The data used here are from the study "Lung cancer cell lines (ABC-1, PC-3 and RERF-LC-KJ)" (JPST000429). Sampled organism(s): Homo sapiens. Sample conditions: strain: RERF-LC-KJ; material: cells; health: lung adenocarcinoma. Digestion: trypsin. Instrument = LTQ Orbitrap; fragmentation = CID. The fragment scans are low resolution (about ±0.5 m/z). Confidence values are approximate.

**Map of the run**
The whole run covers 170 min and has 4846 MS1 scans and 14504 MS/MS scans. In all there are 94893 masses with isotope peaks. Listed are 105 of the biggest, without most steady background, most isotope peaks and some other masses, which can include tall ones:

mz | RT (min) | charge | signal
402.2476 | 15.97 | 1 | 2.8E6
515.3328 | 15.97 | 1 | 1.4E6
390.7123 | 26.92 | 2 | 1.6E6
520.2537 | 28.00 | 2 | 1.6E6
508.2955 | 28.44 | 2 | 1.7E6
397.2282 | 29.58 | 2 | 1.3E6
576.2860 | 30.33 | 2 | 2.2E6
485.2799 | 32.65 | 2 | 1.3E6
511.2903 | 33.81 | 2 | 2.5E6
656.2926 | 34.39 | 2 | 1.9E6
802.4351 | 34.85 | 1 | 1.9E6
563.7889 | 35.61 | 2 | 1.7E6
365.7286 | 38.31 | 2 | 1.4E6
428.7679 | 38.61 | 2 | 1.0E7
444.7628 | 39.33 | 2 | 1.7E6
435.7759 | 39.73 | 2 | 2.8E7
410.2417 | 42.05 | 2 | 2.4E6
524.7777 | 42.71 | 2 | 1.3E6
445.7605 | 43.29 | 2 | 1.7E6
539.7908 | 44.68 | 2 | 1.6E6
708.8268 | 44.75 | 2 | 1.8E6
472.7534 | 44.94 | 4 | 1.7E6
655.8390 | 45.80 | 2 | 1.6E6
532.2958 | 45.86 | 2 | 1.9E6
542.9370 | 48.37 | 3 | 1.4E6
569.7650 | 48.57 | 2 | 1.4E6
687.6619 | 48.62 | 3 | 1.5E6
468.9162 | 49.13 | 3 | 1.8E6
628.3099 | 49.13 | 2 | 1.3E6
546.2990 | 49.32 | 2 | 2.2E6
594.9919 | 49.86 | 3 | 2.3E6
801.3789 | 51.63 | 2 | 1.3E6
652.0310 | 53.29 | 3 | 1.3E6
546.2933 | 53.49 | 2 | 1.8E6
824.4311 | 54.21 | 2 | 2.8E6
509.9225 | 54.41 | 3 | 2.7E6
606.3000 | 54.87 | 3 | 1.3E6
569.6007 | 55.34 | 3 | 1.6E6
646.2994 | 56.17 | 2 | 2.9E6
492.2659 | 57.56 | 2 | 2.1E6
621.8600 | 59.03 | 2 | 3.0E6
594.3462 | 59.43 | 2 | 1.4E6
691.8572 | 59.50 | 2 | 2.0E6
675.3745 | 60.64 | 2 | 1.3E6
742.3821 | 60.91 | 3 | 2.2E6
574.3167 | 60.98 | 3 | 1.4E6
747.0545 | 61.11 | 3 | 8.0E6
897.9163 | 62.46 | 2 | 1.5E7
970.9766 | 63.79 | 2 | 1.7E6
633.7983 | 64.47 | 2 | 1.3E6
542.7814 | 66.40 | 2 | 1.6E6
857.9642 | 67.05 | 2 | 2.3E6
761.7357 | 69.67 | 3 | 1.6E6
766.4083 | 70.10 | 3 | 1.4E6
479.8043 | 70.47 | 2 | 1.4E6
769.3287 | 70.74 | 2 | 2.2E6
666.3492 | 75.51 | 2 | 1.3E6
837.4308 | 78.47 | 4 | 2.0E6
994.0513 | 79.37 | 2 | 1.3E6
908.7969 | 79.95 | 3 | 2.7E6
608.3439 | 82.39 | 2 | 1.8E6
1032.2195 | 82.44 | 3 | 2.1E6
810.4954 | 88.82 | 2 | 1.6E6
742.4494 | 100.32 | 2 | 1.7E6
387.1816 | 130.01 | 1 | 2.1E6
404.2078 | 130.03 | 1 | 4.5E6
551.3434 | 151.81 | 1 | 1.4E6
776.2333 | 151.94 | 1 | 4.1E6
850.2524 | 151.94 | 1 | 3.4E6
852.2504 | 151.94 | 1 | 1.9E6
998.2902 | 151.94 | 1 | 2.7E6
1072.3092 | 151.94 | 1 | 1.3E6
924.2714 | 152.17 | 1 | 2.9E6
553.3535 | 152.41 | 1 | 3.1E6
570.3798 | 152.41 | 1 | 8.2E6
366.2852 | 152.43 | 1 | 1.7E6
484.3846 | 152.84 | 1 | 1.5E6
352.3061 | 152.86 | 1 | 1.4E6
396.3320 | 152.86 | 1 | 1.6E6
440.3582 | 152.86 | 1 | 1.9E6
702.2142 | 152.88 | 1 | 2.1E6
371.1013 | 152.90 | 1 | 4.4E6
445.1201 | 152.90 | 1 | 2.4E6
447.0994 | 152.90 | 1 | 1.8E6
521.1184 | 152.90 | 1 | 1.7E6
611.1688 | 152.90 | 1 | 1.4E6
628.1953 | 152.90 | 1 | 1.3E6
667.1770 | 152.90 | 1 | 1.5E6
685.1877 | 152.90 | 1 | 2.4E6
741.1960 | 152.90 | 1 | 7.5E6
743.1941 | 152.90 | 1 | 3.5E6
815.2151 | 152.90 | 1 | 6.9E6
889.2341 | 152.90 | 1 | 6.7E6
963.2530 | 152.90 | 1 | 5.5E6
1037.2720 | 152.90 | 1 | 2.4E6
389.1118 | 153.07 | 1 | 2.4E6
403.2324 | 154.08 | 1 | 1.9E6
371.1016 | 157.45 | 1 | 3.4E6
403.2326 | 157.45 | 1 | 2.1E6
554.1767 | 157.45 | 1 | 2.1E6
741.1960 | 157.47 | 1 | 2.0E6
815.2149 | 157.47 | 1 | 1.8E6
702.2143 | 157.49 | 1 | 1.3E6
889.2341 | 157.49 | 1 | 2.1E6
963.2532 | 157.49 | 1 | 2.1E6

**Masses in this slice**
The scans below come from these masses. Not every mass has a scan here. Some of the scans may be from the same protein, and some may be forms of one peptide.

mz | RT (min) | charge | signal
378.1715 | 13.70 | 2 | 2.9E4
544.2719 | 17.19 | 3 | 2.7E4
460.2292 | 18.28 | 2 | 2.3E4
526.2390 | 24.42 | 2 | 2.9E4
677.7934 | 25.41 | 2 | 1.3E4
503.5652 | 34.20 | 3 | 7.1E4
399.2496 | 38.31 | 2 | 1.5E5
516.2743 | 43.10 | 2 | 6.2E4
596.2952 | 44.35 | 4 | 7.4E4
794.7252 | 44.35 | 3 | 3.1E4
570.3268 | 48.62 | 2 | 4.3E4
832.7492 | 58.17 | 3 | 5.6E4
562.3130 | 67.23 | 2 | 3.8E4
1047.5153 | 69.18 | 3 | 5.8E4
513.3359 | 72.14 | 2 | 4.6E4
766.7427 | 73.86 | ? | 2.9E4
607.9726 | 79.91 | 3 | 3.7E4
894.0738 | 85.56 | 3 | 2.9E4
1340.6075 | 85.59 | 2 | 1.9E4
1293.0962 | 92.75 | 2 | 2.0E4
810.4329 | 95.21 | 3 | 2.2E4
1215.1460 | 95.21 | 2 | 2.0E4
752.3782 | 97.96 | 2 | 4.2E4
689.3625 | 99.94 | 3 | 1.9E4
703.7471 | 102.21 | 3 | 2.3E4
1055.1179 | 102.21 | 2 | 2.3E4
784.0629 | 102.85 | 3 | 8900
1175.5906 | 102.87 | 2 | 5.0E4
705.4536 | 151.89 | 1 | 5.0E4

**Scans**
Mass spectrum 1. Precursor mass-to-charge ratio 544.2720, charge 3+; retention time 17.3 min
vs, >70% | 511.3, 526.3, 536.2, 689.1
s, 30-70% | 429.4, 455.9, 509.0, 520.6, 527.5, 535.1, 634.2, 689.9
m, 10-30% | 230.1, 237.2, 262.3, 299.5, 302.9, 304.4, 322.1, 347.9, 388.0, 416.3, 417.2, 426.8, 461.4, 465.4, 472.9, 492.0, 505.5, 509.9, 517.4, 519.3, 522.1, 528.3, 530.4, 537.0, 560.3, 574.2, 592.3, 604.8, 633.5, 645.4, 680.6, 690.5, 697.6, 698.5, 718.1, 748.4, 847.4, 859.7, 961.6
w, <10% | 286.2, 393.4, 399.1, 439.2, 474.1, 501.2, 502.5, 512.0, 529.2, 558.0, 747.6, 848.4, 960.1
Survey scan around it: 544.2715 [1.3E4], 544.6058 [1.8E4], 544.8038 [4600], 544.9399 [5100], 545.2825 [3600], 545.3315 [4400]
Peak annotations: 416.3 y3+, 517.4 y4+, 645.4 y5+, 455.9 y7++, 520.6 y8++, 633.5 y10++, 747.6 y12++, 237.2 b2+, 592.3 b5+, 429.4 b7++, 558.0 b9++, 286.2 y2-NH3+, 574.2 b5-H2O+
Candidate: HVEPEEHQQTLQR (99%)

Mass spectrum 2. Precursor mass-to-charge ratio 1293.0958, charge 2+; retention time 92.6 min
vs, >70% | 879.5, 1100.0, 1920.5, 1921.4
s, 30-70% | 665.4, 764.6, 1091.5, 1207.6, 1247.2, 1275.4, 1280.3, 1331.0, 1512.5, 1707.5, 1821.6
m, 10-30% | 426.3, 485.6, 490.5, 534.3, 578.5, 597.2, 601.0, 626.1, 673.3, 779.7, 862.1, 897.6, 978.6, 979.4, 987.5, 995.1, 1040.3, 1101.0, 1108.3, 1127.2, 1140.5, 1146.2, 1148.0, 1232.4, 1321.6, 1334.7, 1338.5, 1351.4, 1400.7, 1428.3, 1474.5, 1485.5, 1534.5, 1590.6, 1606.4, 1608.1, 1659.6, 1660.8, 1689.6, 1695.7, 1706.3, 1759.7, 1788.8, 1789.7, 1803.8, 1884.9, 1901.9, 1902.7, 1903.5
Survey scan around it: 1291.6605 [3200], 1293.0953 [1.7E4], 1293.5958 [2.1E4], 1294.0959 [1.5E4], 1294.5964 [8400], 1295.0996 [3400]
Peak annotations: 578.5 y5+, 665.4 y6+, 764.6 y7+, 879.5 y8+, 978.6 y9+, 1207.6 y11+, 1338.5 y12+, 1485.5 y13+, 1659.6 y14+, 1788.8 y15+, 1901.9 y16+, 995.1 y17++, 1100.0 y19++, 597.2 b6+, 1821.6 b16+, 1321.6 y12-NH3+, 1884.9 y16-NH3+, 779.7 b8-H2O+, 1590.6 b14-NH3+, 1803.8 b16-H2O+, 979.4 y9+ isotope, 1660.8 y14+ isotope, 1789.7 y15+ isotope
Candidate: ASDLPLSIEC[+71.0371]FMNDVDVSGTMNR (90%)

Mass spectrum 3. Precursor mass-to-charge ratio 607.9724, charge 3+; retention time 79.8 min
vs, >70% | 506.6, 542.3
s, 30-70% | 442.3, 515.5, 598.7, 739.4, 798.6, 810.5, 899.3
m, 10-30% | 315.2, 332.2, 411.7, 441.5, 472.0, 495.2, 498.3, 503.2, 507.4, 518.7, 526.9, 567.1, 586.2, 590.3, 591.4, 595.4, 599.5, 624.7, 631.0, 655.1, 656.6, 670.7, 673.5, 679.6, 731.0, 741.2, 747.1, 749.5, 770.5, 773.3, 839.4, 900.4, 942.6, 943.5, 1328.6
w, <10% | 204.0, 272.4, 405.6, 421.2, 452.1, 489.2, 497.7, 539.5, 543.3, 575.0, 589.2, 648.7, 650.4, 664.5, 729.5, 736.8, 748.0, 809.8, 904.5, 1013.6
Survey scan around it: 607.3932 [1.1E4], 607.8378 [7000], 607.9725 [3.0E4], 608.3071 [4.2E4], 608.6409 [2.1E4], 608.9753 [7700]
Peak annotations: 673.5 y6+, 899.3 y8+, 839.4 y15++, 589.2 y16+++, 650.4 b6+, 518.7 b10++, 624.7 b12++, 900.4 y8+ isotope
Candidate: GSC[+71.0371]YPATGDLLVGRADR (70%)

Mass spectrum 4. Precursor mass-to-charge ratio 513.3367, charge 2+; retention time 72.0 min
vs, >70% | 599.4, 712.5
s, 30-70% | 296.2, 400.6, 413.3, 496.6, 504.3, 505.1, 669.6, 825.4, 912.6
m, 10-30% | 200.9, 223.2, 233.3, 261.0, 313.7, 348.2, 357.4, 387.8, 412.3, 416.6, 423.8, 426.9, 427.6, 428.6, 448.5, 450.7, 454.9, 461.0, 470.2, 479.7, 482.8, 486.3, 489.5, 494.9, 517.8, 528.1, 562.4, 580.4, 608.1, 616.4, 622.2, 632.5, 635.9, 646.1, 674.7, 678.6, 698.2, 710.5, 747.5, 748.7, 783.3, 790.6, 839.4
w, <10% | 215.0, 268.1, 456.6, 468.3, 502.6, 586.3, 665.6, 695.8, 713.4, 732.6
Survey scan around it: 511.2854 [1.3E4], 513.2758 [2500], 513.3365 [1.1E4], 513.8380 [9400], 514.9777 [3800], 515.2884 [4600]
Peak annotations: 357.4 y3+, 470.2 y4+, 599.4 y5+, 712.5 y6+, 825.4 y7+, 413.3 y7++, 912.6 y8+, 669.6 b6+, 296.2 b3-H2O+, 504.3 prec-H2O++, 713.4 y6+ isotope
Candidate: LSLIEIPLK (99%)

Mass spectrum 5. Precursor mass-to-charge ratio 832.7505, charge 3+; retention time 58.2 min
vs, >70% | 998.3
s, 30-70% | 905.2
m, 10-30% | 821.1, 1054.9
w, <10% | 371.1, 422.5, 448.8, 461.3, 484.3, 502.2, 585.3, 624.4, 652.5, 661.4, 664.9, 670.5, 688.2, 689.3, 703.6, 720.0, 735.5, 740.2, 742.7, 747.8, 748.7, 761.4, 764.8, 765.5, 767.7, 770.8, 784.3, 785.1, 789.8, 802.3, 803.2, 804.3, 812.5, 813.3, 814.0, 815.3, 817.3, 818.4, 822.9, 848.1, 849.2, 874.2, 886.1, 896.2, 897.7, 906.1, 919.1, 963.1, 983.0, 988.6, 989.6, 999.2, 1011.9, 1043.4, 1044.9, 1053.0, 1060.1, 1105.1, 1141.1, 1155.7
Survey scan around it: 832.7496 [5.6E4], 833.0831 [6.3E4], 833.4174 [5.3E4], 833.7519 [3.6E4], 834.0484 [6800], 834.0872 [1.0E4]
Peak annotations: 1043.4 y10+, 905.2 y17++, 998.3 y18++, 1054.9 y19++, 1105.1 y20++, 1155.7 y21++, 502.2 b5+, 688.2 b6+, 812.5 b15++, 848.1 y16++ or b16++, 689.3 b6+ isotope
Candidate: GETTLWNPGC[+71.0371]DHAGIATQVVVEK (90%)

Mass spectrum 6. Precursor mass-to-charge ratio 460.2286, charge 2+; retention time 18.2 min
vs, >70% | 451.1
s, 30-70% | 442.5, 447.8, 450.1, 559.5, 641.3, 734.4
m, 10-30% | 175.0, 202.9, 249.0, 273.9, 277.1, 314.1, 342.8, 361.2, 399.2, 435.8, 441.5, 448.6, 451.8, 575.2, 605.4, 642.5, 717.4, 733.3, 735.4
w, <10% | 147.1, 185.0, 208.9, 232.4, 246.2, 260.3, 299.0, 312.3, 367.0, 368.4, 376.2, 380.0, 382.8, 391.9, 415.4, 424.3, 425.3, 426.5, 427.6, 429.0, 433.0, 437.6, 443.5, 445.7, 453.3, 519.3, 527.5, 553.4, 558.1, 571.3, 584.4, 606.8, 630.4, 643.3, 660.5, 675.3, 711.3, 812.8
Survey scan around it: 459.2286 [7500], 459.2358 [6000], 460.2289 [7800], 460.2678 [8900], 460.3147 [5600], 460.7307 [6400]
Peak annotations: 559.5 y5+, 717.4 y7+, 202.9 b2+, 260.3 b3+, 630.4 b7+, 185.0 b2-H2O+, 175.0 y1+ or a2+, 361.2 y3+ or b4+, 451.1 prec-H2O++
Candidate: TTGTPTADR (98%)

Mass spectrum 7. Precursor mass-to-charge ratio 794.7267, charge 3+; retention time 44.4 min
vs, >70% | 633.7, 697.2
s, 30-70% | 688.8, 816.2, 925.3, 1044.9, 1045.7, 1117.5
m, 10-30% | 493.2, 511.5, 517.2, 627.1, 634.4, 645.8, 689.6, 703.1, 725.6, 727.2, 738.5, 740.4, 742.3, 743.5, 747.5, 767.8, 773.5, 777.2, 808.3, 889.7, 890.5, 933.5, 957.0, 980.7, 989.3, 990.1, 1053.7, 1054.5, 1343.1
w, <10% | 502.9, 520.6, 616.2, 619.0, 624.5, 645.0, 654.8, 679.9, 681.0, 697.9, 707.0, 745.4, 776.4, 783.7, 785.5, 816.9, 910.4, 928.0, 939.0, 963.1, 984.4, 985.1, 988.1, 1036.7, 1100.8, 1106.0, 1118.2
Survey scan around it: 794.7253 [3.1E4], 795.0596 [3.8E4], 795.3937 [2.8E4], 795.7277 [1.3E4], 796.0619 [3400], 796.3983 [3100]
Relative to scan 1, this peptide measures about 751.36 Da heavier. Recurring here: that scan's y4+, y10++ and y12++. Moved by the same mass, divided by the ion's charge: that scan's b9++ to 933.5 (b15++ here).
Peak annotations: 517.2 y4+, 773.5 y6+, 910.4 y7+, 633.7 y10++, 697.9 y11++, 747.5 y12++, 816.2 y13++, 889.7 y14++, 925.3 y15++, 989.3 y16++, 1053.7 y17++, 1117.5 b9+, 933.5 b15++, 984.4 b16++, 688.8 y11-H2O++, 738.5 y12-H2O++
Candidate: YLQEAFHVEPEEHQQTLQR (99%)

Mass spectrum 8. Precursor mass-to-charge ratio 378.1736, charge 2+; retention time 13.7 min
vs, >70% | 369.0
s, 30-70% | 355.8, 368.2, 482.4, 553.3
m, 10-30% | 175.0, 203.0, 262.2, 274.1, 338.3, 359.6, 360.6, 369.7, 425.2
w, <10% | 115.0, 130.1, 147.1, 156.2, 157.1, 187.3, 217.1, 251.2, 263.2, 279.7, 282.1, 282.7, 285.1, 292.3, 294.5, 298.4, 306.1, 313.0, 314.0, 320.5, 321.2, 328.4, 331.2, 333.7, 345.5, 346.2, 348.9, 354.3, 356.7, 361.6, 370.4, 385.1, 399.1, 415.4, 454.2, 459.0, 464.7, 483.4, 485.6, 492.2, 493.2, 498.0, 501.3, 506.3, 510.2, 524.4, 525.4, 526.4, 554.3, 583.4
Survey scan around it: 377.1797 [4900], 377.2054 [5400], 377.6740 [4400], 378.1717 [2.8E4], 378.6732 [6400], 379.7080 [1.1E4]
Peak annotations: 338.3 y2+, 425.2 y3+, 482.4 y4+, 553.3 y5+, 203.0 b2+, 274.1 b3+, 331.2 b4+, 175.0 y1+ or a2+, 369.0 prec-H2O++, 483.4 y4+ isotope, 554.3 y5+ isotope
Candidate: SDAGSYR (95%)

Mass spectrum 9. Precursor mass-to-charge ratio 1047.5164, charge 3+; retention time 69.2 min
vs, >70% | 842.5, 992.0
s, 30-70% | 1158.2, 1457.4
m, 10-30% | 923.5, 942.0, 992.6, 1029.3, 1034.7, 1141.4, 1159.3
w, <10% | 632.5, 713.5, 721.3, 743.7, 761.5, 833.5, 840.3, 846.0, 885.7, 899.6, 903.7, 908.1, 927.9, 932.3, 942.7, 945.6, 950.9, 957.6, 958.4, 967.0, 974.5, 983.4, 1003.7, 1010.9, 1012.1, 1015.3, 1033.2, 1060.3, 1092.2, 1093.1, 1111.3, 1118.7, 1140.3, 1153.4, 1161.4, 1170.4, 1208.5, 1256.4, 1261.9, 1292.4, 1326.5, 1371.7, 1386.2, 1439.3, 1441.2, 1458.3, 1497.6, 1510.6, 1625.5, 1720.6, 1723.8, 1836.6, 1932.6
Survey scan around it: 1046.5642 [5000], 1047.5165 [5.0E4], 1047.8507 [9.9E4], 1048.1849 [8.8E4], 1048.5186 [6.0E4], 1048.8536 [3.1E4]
Peak annotations: 713.5 y6+, 923.5 y8+, 1208.5 y11+, 1371.7 y12+, 842.5 y15++, 908.1 y16++, 992.0 y18++, 1092.2 y20++, 1256.4 y24++, 958.4 b10+, 1029.3 b11+, 1326.5 b14+, 1457.4 b15+, 1932.6 b19+, 967.0 b19++, 1158.2 b23++, 1441.2 b28++, 1141.4 b12-NH3+, 1458.3 b15+ isotope
Candidate: EEEGLANGSAAEPAMPNTYGVEPLPQEVLK (90%)

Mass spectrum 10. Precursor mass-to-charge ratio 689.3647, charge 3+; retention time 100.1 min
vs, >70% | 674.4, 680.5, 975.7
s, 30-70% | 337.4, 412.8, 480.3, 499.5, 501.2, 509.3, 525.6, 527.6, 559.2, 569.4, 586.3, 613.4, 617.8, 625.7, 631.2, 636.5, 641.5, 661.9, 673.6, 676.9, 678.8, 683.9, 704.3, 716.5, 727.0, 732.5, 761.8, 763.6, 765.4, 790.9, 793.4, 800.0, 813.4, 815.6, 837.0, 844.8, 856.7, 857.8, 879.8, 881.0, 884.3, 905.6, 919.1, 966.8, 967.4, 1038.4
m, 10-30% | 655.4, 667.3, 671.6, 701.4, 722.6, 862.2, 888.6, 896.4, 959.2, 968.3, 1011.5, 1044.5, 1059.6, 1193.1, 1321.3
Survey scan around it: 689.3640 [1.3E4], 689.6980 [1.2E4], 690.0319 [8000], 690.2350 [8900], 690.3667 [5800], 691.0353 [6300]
Peak annotations: no ion series assigned
Candidate: unidentified

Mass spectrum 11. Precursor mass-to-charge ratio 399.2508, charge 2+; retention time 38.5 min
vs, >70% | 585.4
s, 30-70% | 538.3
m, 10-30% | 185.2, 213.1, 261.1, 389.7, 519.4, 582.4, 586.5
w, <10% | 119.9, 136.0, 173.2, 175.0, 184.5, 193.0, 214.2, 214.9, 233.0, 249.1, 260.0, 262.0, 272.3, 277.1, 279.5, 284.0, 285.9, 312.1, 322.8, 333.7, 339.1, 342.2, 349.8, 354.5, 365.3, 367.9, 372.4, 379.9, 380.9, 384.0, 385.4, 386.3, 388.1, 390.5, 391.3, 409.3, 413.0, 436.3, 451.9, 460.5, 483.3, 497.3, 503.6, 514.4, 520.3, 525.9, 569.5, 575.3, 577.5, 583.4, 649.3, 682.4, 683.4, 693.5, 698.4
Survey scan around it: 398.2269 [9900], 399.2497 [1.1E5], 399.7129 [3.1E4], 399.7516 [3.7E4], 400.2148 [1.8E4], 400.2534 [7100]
Peak annotations: 272.3 y2+, 514.4 y4+, 585.4 y5+, 698.4 y6+, 213.1 b2+, 185.2 a2+, 586.5 y5+ isotope
Candidate: VLAEIPR (95%)

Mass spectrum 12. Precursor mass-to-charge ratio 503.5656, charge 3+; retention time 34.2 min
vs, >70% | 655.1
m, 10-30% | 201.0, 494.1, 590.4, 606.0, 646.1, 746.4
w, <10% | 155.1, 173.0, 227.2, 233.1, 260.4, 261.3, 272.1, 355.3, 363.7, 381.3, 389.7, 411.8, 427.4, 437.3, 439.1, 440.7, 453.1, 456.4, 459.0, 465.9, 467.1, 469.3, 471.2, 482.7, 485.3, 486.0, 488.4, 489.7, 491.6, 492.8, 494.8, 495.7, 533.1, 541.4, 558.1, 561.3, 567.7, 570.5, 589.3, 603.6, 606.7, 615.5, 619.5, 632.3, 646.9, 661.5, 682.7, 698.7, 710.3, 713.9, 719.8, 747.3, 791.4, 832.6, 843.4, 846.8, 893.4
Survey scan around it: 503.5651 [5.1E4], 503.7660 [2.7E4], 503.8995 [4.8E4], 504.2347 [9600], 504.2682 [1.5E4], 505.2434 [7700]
Peak annotations: 632.3 b5+, 746.4 b6+, 747.3 b6+ isotope
Candidate: WQTESNDKENEK as its M+1 isotope (30%)

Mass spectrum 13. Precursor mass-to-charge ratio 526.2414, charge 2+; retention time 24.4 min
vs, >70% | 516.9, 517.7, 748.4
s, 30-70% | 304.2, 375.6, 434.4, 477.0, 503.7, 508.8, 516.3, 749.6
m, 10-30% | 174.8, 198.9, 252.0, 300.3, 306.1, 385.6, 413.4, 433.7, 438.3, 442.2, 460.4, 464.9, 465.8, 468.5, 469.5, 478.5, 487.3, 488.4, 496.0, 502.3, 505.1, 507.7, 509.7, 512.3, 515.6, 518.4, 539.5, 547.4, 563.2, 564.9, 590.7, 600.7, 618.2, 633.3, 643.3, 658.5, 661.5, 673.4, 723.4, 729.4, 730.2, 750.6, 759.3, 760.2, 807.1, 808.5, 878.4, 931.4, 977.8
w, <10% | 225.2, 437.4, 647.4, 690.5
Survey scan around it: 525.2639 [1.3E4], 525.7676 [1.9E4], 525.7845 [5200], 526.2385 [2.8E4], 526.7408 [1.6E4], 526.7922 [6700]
Peak annotations: 306.1 y2+, 434.4 y3+, 547.4 y4+, 661.5 y5+, 748.4 y6+, 304.2 b2+, 505.1 b4+, 618.2 b5+, 487.3 b4-H2O+, 729.4 b6-NH3+, 517.7 prec-H2O++, 749.6 y6+ isotope
Candidate: C[+71.0371]ESNLQMR (90%)

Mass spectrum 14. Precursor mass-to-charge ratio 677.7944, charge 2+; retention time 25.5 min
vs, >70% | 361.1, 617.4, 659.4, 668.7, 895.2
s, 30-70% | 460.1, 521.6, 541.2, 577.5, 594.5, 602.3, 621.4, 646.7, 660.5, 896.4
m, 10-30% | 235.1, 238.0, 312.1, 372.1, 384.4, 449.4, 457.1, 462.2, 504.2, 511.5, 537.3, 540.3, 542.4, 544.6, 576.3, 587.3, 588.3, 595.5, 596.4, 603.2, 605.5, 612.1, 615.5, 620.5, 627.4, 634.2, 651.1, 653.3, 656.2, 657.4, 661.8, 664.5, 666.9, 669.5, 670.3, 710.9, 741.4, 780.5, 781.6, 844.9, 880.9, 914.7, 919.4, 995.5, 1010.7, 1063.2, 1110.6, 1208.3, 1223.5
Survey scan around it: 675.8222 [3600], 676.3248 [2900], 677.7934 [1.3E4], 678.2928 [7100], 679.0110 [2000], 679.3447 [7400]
Peak annotations: 537.3 y4+, 594.5 y5+, 780.5 y7+, 895.2 y8+, 1223.5 y11+, 361.1 b3+, 460.1 b4+, 919.4 b9+, 576.3 y5-H2O+, 656.2 b6-H2O+, 668.7 prec-H2O++, 595.5 y5+ isotope, 896.4 y8+ isotope
Candidate: MNDVDVSGTM(+15.99)NR (99%)

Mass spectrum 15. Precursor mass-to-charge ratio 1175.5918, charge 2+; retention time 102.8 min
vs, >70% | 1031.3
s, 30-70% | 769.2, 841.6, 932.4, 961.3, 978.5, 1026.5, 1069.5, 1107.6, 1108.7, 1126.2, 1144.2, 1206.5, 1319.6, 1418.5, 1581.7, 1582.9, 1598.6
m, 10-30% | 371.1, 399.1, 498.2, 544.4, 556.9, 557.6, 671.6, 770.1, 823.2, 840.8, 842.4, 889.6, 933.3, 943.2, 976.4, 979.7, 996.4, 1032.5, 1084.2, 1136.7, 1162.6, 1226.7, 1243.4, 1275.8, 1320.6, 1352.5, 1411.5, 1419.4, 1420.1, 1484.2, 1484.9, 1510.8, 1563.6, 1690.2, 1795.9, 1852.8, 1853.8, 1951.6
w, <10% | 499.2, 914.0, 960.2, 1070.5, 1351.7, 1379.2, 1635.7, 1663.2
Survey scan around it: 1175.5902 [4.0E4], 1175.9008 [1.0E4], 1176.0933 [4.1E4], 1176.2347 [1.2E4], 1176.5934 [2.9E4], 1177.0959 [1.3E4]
Peak annotations: 841.6 y7+, 978.5 y8+, 1107.6 y9+, 1206.5 y10+, 1319.6 y11+, 1418.5 y12+, 1581.7 y13+, 840.8 y14++, 1795.9 y15+, 1852.8 y16+, 976.4 y17++, 1026.5 y18++, 399.1 b4+, 498.2 b5+, 769.2 b8+, 932.4 b9+, 1031.3 b10+, 1243.4 b12+, 961.3 y8-NH3+, 371.1 a4+, 499.2 b5+ isotope, 770.1 b8+ isotope, 842.4 y7+ isotope, 933.3 b9+ isotope, 1320.6 y11+ isotope, 1419.4 y12+ isotope, 1853.8 y16+ isotope
Candidate: (+42.01)-AADVVGDVYVLVEHPFEYTGK (99%)

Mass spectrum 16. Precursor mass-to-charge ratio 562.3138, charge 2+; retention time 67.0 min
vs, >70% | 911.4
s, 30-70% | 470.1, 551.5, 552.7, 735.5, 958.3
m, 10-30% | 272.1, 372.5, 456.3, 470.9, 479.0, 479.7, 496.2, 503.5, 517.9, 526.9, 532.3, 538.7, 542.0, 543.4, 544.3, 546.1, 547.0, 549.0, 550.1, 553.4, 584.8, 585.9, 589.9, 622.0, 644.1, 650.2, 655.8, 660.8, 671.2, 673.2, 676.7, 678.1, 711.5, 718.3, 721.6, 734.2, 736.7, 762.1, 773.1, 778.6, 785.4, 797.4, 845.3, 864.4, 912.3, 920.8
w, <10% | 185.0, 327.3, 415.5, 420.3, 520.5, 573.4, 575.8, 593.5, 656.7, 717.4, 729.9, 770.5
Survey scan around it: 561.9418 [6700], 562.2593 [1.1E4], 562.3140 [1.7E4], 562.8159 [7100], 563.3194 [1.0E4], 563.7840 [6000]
Peak annotations: 503.5 y4+, 650.2 y5+, 797.4 y6+, 911.4 y7+, 327.3 b3+, 717.4 b6-NH3+, 185.0 a2+, 456.3 b4-H2O+ or y7++, 912.3 y7+ isotope
Candidate: LVNFFLENK (98%)

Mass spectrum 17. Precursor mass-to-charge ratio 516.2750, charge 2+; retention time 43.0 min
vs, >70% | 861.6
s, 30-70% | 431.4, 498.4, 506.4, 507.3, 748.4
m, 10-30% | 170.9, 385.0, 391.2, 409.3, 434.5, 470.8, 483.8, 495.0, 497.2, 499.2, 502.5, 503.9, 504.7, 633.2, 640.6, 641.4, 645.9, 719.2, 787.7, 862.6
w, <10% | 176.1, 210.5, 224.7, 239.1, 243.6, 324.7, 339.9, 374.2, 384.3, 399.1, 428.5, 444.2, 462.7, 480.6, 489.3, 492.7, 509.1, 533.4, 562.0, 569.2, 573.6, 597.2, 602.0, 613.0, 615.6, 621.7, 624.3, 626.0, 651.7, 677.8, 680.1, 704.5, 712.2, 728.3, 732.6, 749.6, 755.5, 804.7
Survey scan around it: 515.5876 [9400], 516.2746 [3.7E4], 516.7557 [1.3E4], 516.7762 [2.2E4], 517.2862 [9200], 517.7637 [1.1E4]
Peak annotations: 391.2 y3+, 633.2 y5+, 748.4 y6+, 861.6 y7+, 431.4 y7++, 399.1 b4+, 641.4 b6+, 728.3 b7+, 374.2 y3-NH3+, 862.6 y7+ isotope
Candidate: AVLDLESER (99%)

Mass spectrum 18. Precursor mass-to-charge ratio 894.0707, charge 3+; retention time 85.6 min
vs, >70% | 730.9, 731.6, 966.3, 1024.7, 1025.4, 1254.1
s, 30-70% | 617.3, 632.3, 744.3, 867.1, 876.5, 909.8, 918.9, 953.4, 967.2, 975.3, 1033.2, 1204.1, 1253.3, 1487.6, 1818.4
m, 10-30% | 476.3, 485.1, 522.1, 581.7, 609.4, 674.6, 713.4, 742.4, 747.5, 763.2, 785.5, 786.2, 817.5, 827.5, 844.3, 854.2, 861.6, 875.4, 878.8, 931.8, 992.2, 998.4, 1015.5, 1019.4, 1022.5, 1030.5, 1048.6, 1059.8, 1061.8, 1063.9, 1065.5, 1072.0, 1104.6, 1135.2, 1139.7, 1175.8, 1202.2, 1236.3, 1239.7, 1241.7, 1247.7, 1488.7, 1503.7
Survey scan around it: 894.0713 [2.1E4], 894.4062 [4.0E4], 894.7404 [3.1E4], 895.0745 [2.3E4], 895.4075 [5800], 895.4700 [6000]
Peak annotations: 632.3 y5+, 731.6 y6+, 844.3 y7+, 617.3 b6+, 1487.6 b14+, 744.3 b14++, 875.4 b16++, 918.9 b17++, 1024.7 b19++, 1139.7 b21++, 1204.1 b22++, 1253.3 b23++, 713.4 y6-H2O+, 827.5 y7-NH3+, 909.8 b17-H2O++, 1488.7 b14+ isotope
Candidate: VGESPFPGDDEEEVFDSIVNDEVR (90%)

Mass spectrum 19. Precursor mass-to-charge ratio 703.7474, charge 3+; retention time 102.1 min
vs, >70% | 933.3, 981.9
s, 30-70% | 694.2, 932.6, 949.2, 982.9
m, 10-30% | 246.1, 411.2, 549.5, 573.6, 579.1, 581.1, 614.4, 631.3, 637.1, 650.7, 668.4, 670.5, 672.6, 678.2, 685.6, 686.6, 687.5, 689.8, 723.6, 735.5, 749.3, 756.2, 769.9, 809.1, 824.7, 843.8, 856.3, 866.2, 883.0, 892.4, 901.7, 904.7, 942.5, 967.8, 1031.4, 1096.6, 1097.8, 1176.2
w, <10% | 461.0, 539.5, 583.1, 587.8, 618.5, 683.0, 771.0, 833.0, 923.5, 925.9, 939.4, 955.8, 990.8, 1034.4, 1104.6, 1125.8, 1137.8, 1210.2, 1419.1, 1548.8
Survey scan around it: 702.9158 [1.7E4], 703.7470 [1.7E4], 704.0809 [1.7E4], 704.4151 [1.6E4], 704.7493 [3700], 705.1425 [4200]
Peak annotations: 246.1 y2+, 573.6 y5+, 672.6 y6+, 650.7 y12++, 949.2 y18++, 1096.6 b11+, 833.0 b16++, 932.6 b18++, 981.9 b19++, 923.5 b18-H2O++, 892.4 y17++ or b9-H2O+
Candidate: VLLLDAALTGELEVVQQAVK (90%)

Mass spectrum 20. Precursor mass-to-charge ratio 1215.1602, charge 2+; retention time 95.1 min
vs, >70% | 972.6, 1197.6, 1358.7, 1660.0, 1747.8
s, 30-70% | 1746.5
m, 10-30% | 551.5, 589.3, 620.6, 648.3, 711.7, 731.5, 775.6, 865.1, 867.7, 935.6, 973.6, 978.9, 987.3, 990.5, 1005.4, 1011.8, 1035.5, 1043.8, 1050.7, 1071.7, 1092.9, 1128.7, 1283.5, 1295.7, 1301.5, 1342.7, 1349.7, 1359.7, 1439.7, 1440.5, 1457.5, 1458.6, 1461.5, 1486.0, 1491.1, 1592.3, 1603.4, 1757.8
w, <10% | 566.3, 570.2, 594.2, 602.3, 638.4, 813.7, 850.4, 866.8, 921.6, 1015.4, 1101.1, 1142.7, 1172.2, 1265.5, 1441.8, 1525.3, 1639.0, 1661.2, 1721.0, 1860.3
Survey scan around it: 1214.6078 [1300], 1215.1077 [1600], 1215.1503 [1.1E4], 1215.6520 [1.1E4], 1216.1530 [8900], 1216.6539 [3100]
Peak annotations: 972.6 y9+, 1301.5 y12+, 1358.7 y13+, 1660.0 y16+, 1746.5 y17+, 987.3 y19++, 570.2 b6+, 1071.7 b11+, 1128.7 b12+, 1457.5 b15+, 1439.7 b15-H2O+, 1197.6 b13-H2O+ or y11-NH3+, 973.6 y9+ isotope, 1359.7 y13+ isotope, 1458.6 b15+ isotope, 1661.2 y16+ isotope
Candidate: PASSNLLSGLMGSLEPTTSLLGQR (90%)

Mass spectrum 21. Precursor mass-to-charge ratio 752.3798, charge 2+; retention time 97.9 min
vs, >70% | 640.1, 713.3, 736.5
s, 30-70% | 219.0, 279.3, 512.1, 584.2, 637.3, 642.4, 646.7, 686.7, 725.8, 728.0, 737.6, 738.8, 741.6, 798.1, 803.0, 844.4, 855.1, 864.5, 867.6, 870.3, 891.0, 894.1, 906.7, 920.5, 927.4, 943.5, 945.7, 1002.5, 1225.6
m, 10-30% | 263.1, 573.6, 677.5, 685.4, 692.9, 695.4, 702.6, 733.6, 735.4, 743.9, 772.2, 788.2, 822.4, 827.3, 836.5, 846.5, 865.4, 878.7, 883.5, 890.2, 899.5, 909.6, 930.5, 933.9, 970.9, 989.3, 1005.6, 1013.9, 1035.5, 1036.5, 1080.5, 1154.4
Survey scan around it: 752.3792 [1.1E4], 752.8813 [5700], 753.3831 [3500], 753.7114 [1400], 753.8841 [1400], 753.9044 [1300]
Peak annotations: 279.3 y2+, 584.2 y5+, 713.3 y6+, 844.4 y7+, 920.5 b9+, 1225.6 b12+, 695.4 y6-H2O+, 642.4 b7-H2O+
Candidate: LSASSLTMESFAFL (90%)

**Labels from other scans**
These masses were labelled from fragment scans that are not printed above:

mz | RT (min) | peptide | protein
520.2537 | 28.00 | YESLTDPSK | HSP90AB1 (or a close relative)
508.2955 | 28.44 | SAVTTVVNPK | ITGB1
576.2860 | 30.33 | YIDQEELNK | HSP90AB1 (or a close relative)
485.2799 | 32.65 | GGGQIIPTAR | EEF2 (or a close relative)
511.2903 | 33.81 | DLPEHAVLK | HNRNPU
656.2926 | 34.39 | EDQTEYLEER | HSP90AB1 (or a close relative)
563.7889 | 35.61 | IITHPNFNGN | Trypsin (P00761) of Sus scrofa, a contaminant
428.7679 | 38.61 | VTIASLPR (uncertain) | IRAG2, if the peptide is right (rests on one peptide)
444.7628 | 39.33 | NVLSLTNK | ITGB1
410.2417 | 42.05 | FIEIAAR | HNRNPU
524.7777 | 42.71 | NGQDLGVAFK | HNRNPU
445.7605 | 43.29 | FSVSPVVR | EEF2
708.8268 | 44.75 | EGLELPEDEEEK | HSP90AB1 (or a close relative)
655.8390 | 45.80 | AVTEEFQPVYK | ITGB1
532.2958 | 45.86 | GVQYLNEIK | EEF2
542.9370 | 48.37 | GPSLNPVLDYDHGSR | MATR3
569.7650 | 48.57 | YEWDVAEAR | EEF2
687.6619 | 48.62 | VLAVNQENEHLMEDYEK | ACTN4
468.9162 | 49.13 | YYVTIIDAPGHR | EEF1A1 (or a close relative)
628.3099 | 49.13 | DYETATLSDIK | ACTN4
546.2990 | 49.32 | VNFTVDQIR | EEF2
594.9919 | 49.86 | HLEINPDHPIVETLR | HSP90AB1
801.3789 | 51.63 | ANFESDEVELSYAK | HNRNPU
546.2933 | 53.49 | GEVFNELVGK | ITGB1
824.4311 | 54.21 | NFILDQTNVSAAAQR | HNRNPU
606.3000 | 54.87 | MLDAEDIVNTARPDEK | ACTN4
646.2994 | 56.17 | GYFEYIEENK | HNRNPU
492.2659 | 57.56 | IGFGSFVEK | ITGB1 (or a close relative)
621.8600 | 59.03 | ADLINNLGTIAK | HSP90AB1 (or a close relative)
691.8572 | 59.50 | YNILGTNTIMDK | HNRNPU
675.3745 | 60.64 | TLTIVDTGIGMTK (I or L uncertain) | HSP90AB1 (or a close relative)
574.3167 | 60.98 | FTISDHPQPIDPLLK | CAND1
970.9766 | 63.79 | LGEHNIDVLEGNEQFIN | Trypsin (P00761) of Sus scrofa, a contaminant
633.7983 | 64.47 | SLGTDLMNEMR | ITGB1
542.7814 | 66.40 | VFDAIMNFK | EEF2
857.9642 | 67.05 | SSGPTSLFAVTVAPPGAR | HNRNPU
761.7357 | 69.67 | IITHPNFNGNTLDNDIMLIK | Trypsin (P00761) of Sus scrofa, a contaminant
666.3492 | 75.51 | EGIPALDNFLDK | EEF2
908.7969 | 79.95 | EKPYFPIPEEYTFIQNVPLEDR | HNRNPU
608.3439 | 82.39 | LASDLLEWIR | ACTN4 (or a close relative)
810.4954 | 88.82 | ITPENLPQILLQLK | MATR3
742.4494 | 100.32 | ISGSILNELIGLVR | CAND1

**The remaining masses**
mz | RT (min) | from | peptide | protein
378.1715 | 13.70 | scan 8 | SDAGSYR | PPP1R13L (or a close relative)
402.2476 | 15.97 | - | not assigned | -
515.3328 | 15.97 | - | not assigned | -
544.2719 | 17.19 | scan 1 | HVEPEEHQQTLQR | UNC13D
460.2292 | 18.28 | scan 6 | TTGTPTADR | DPP9
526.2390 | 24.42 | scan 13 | C[+71.0371]ESNLQMR | ITGA3
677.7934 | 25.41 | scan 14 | MNDVDVSGTM(+15.99)NR | HSPA4
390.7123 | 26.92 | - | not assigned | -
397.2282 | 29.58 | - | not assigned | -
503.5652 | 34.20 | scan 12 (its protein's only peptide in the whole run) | WQTESNDKENEK as its M+1 isotope (only a guess) | FSIP2, if the peptide is right (rests on one peptide)
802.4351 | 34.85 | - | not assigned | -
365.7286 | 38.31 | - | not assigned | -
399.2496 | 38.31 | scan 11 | VLAEIPR | PPP1R13L (or a close relative)
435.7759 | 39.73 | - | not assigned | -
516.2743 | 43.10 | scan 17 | AVLDLESER | HLTF
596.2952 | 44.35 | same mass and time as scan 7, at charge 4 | YLQEAFHVEPEEHQQTLQR | UNC13D
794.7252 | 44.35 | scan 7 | YLQEAFHVEPEEHQQTLQR | UNC13D
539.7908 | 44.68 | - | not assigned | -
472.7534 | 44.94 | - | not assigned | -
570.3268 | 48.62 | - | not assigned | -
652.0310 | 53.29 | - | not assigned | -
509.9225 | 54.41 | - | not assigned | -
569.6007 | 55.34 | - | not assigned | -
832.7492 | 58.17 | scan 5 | GETTLWNPGC[+71.0371]DHAGIATQVVVEK | VARS1
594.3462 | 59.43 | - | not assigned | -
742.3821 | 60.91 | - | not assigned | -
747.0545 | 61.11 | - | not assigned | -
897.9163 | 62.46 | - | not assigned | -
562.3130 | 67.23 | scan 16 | LVNFFLENK | FHIP2A
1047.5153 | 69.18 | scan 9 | EEEGLANGSAAEPAMPNTYGVEPLPQEVLK | MCM2
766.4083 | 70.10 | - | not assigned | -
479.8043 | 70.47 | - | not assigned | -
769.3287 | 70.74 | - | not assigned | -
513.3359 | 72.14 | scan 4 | LSLIEIPLK | HLTF
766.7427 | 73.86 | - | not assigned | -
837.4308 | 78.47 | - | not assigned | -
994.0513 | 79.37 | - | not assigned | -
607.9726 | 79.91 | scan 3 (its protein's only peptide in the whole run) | GSC[+71.0371]YPATGDLLVGRADR (uncertain) | LAMB2, if the peptide is right (rests on one peptide)
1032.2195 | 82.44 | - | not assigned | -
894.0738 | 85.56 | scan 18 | VGESPFPGDDEEEVFDSIVNDEVR | PKN2 (or a close relative)
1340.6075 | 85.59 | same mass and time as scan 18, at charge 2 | VGESPFPGDDEEEVFDSIVNDEVR | PKN2 (or a close relative)
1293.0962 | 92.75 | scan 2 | ASDLPLSIEC[+71.0371]FMNDVDVSGTMNR | HSPA4
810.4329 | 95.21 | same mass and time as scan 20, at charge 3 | PASSNLLSGLMGSLEPTTSLLGQR | EIF4ENIF1
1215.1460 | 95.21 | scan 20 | PASSNLLSGLMGSLEPTTSLLGQR | EIF4ENIF1
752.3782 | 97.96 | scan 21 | LSASSLTMESFAFL | HNRNPU
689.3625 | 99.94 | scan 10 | not assigned | -
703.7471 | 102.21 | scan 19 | VLLLDAALTGELEVVQQAVK | PPP1R13L
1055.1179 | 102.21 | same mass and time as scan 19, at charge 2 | VLLLDAALTGELEVVQQAVK | PPP1R13L
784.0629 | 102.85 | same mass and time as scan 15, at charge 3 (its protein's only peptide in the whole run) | (+42.01)-AADVVGDVYVLVEHPFEYTGK | ARHGAP27 (rests on one peptide)
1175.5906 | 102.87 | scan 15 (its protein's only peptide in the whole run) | (+42.01)-AADVVGDVYVLVEHPFEYTGK | ARHGAP27 (rests on one peptide)
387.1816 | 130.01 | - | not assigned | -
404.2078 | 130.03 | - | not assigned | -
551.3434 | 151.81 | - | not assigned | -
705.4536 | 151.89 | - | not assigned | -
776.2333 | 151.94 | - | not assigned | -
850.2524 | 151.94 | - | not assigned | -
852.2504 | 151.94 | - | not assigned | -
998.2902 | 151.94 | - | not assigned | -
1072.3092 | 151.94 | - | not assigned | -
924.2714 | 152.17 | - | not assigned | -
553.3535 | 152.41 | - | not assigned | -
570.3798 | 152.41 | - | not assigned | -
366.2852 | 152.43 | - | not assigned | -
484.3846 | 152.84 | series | probably a PEG-type polymer or detergent, in a series 44.026 Da apart in neutral mass | -
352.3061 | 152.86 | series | probably a PEG-type polymer or detergent, in a series 44.026 Da apart in neutral mass | -
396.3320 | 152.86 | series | probably a PEG-type polymer or detergent, in a series 44.026 Da apart in neutral mass | -
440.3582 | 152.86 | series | probably a PEG-type polymer or detergent, in a series 44.026 Da apart in neutral mass | -
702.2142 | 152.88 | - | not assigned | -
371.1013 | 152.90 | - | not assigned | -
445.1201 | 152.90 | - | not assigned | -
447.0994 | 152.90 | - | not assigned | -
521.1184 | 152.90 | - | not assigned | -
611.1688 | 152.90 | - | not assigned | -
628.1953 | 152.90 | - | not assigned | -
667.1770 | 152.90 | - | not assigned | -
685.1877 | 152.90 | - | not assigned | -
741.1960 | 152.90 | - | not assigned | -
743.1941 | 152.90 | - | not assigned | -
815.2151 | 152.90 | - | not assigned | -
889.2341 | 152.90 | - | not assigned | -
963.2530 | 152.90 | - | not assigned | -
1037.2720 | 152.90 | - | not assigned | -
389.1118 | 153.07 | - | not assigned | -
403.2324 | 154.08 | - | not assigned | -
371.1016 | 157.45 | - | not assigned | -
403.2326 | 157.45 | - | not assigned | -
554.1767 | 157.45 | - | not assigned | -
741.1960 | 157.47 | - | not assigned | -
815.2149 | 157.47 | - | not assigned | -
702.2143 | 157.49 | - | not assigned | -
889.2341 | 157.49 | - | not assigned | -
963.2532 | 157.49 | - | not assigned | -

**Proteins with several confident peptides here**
- Scans 1 and 7: 2 peptides of Protein unc-13 homolog D (UNC13D, Q70J99). These scans cover residues 84-102 of its 1090 residues.
- Scans 2 and 14: 2 peptides of Heat shock 70 kDa protein 4 (HSPA4, P34932). These scans cover residues 281-303 of its 840 residues.
- Scans 4 and 17: 2 peptides of Helicase-like transcription factor (HLTF, Q14527). These scans cover residues 572-580 and 864-872 of its 1009 residues.
- Scans 8, 11 and 19: 3 peptides of RelA-associated inhibitor (PPP1R13L, Q8WUF5). These scans cover residues 324-330, 513-519 and 629-648 of its 828 residues. 2 of the peptides could also come from a close relative.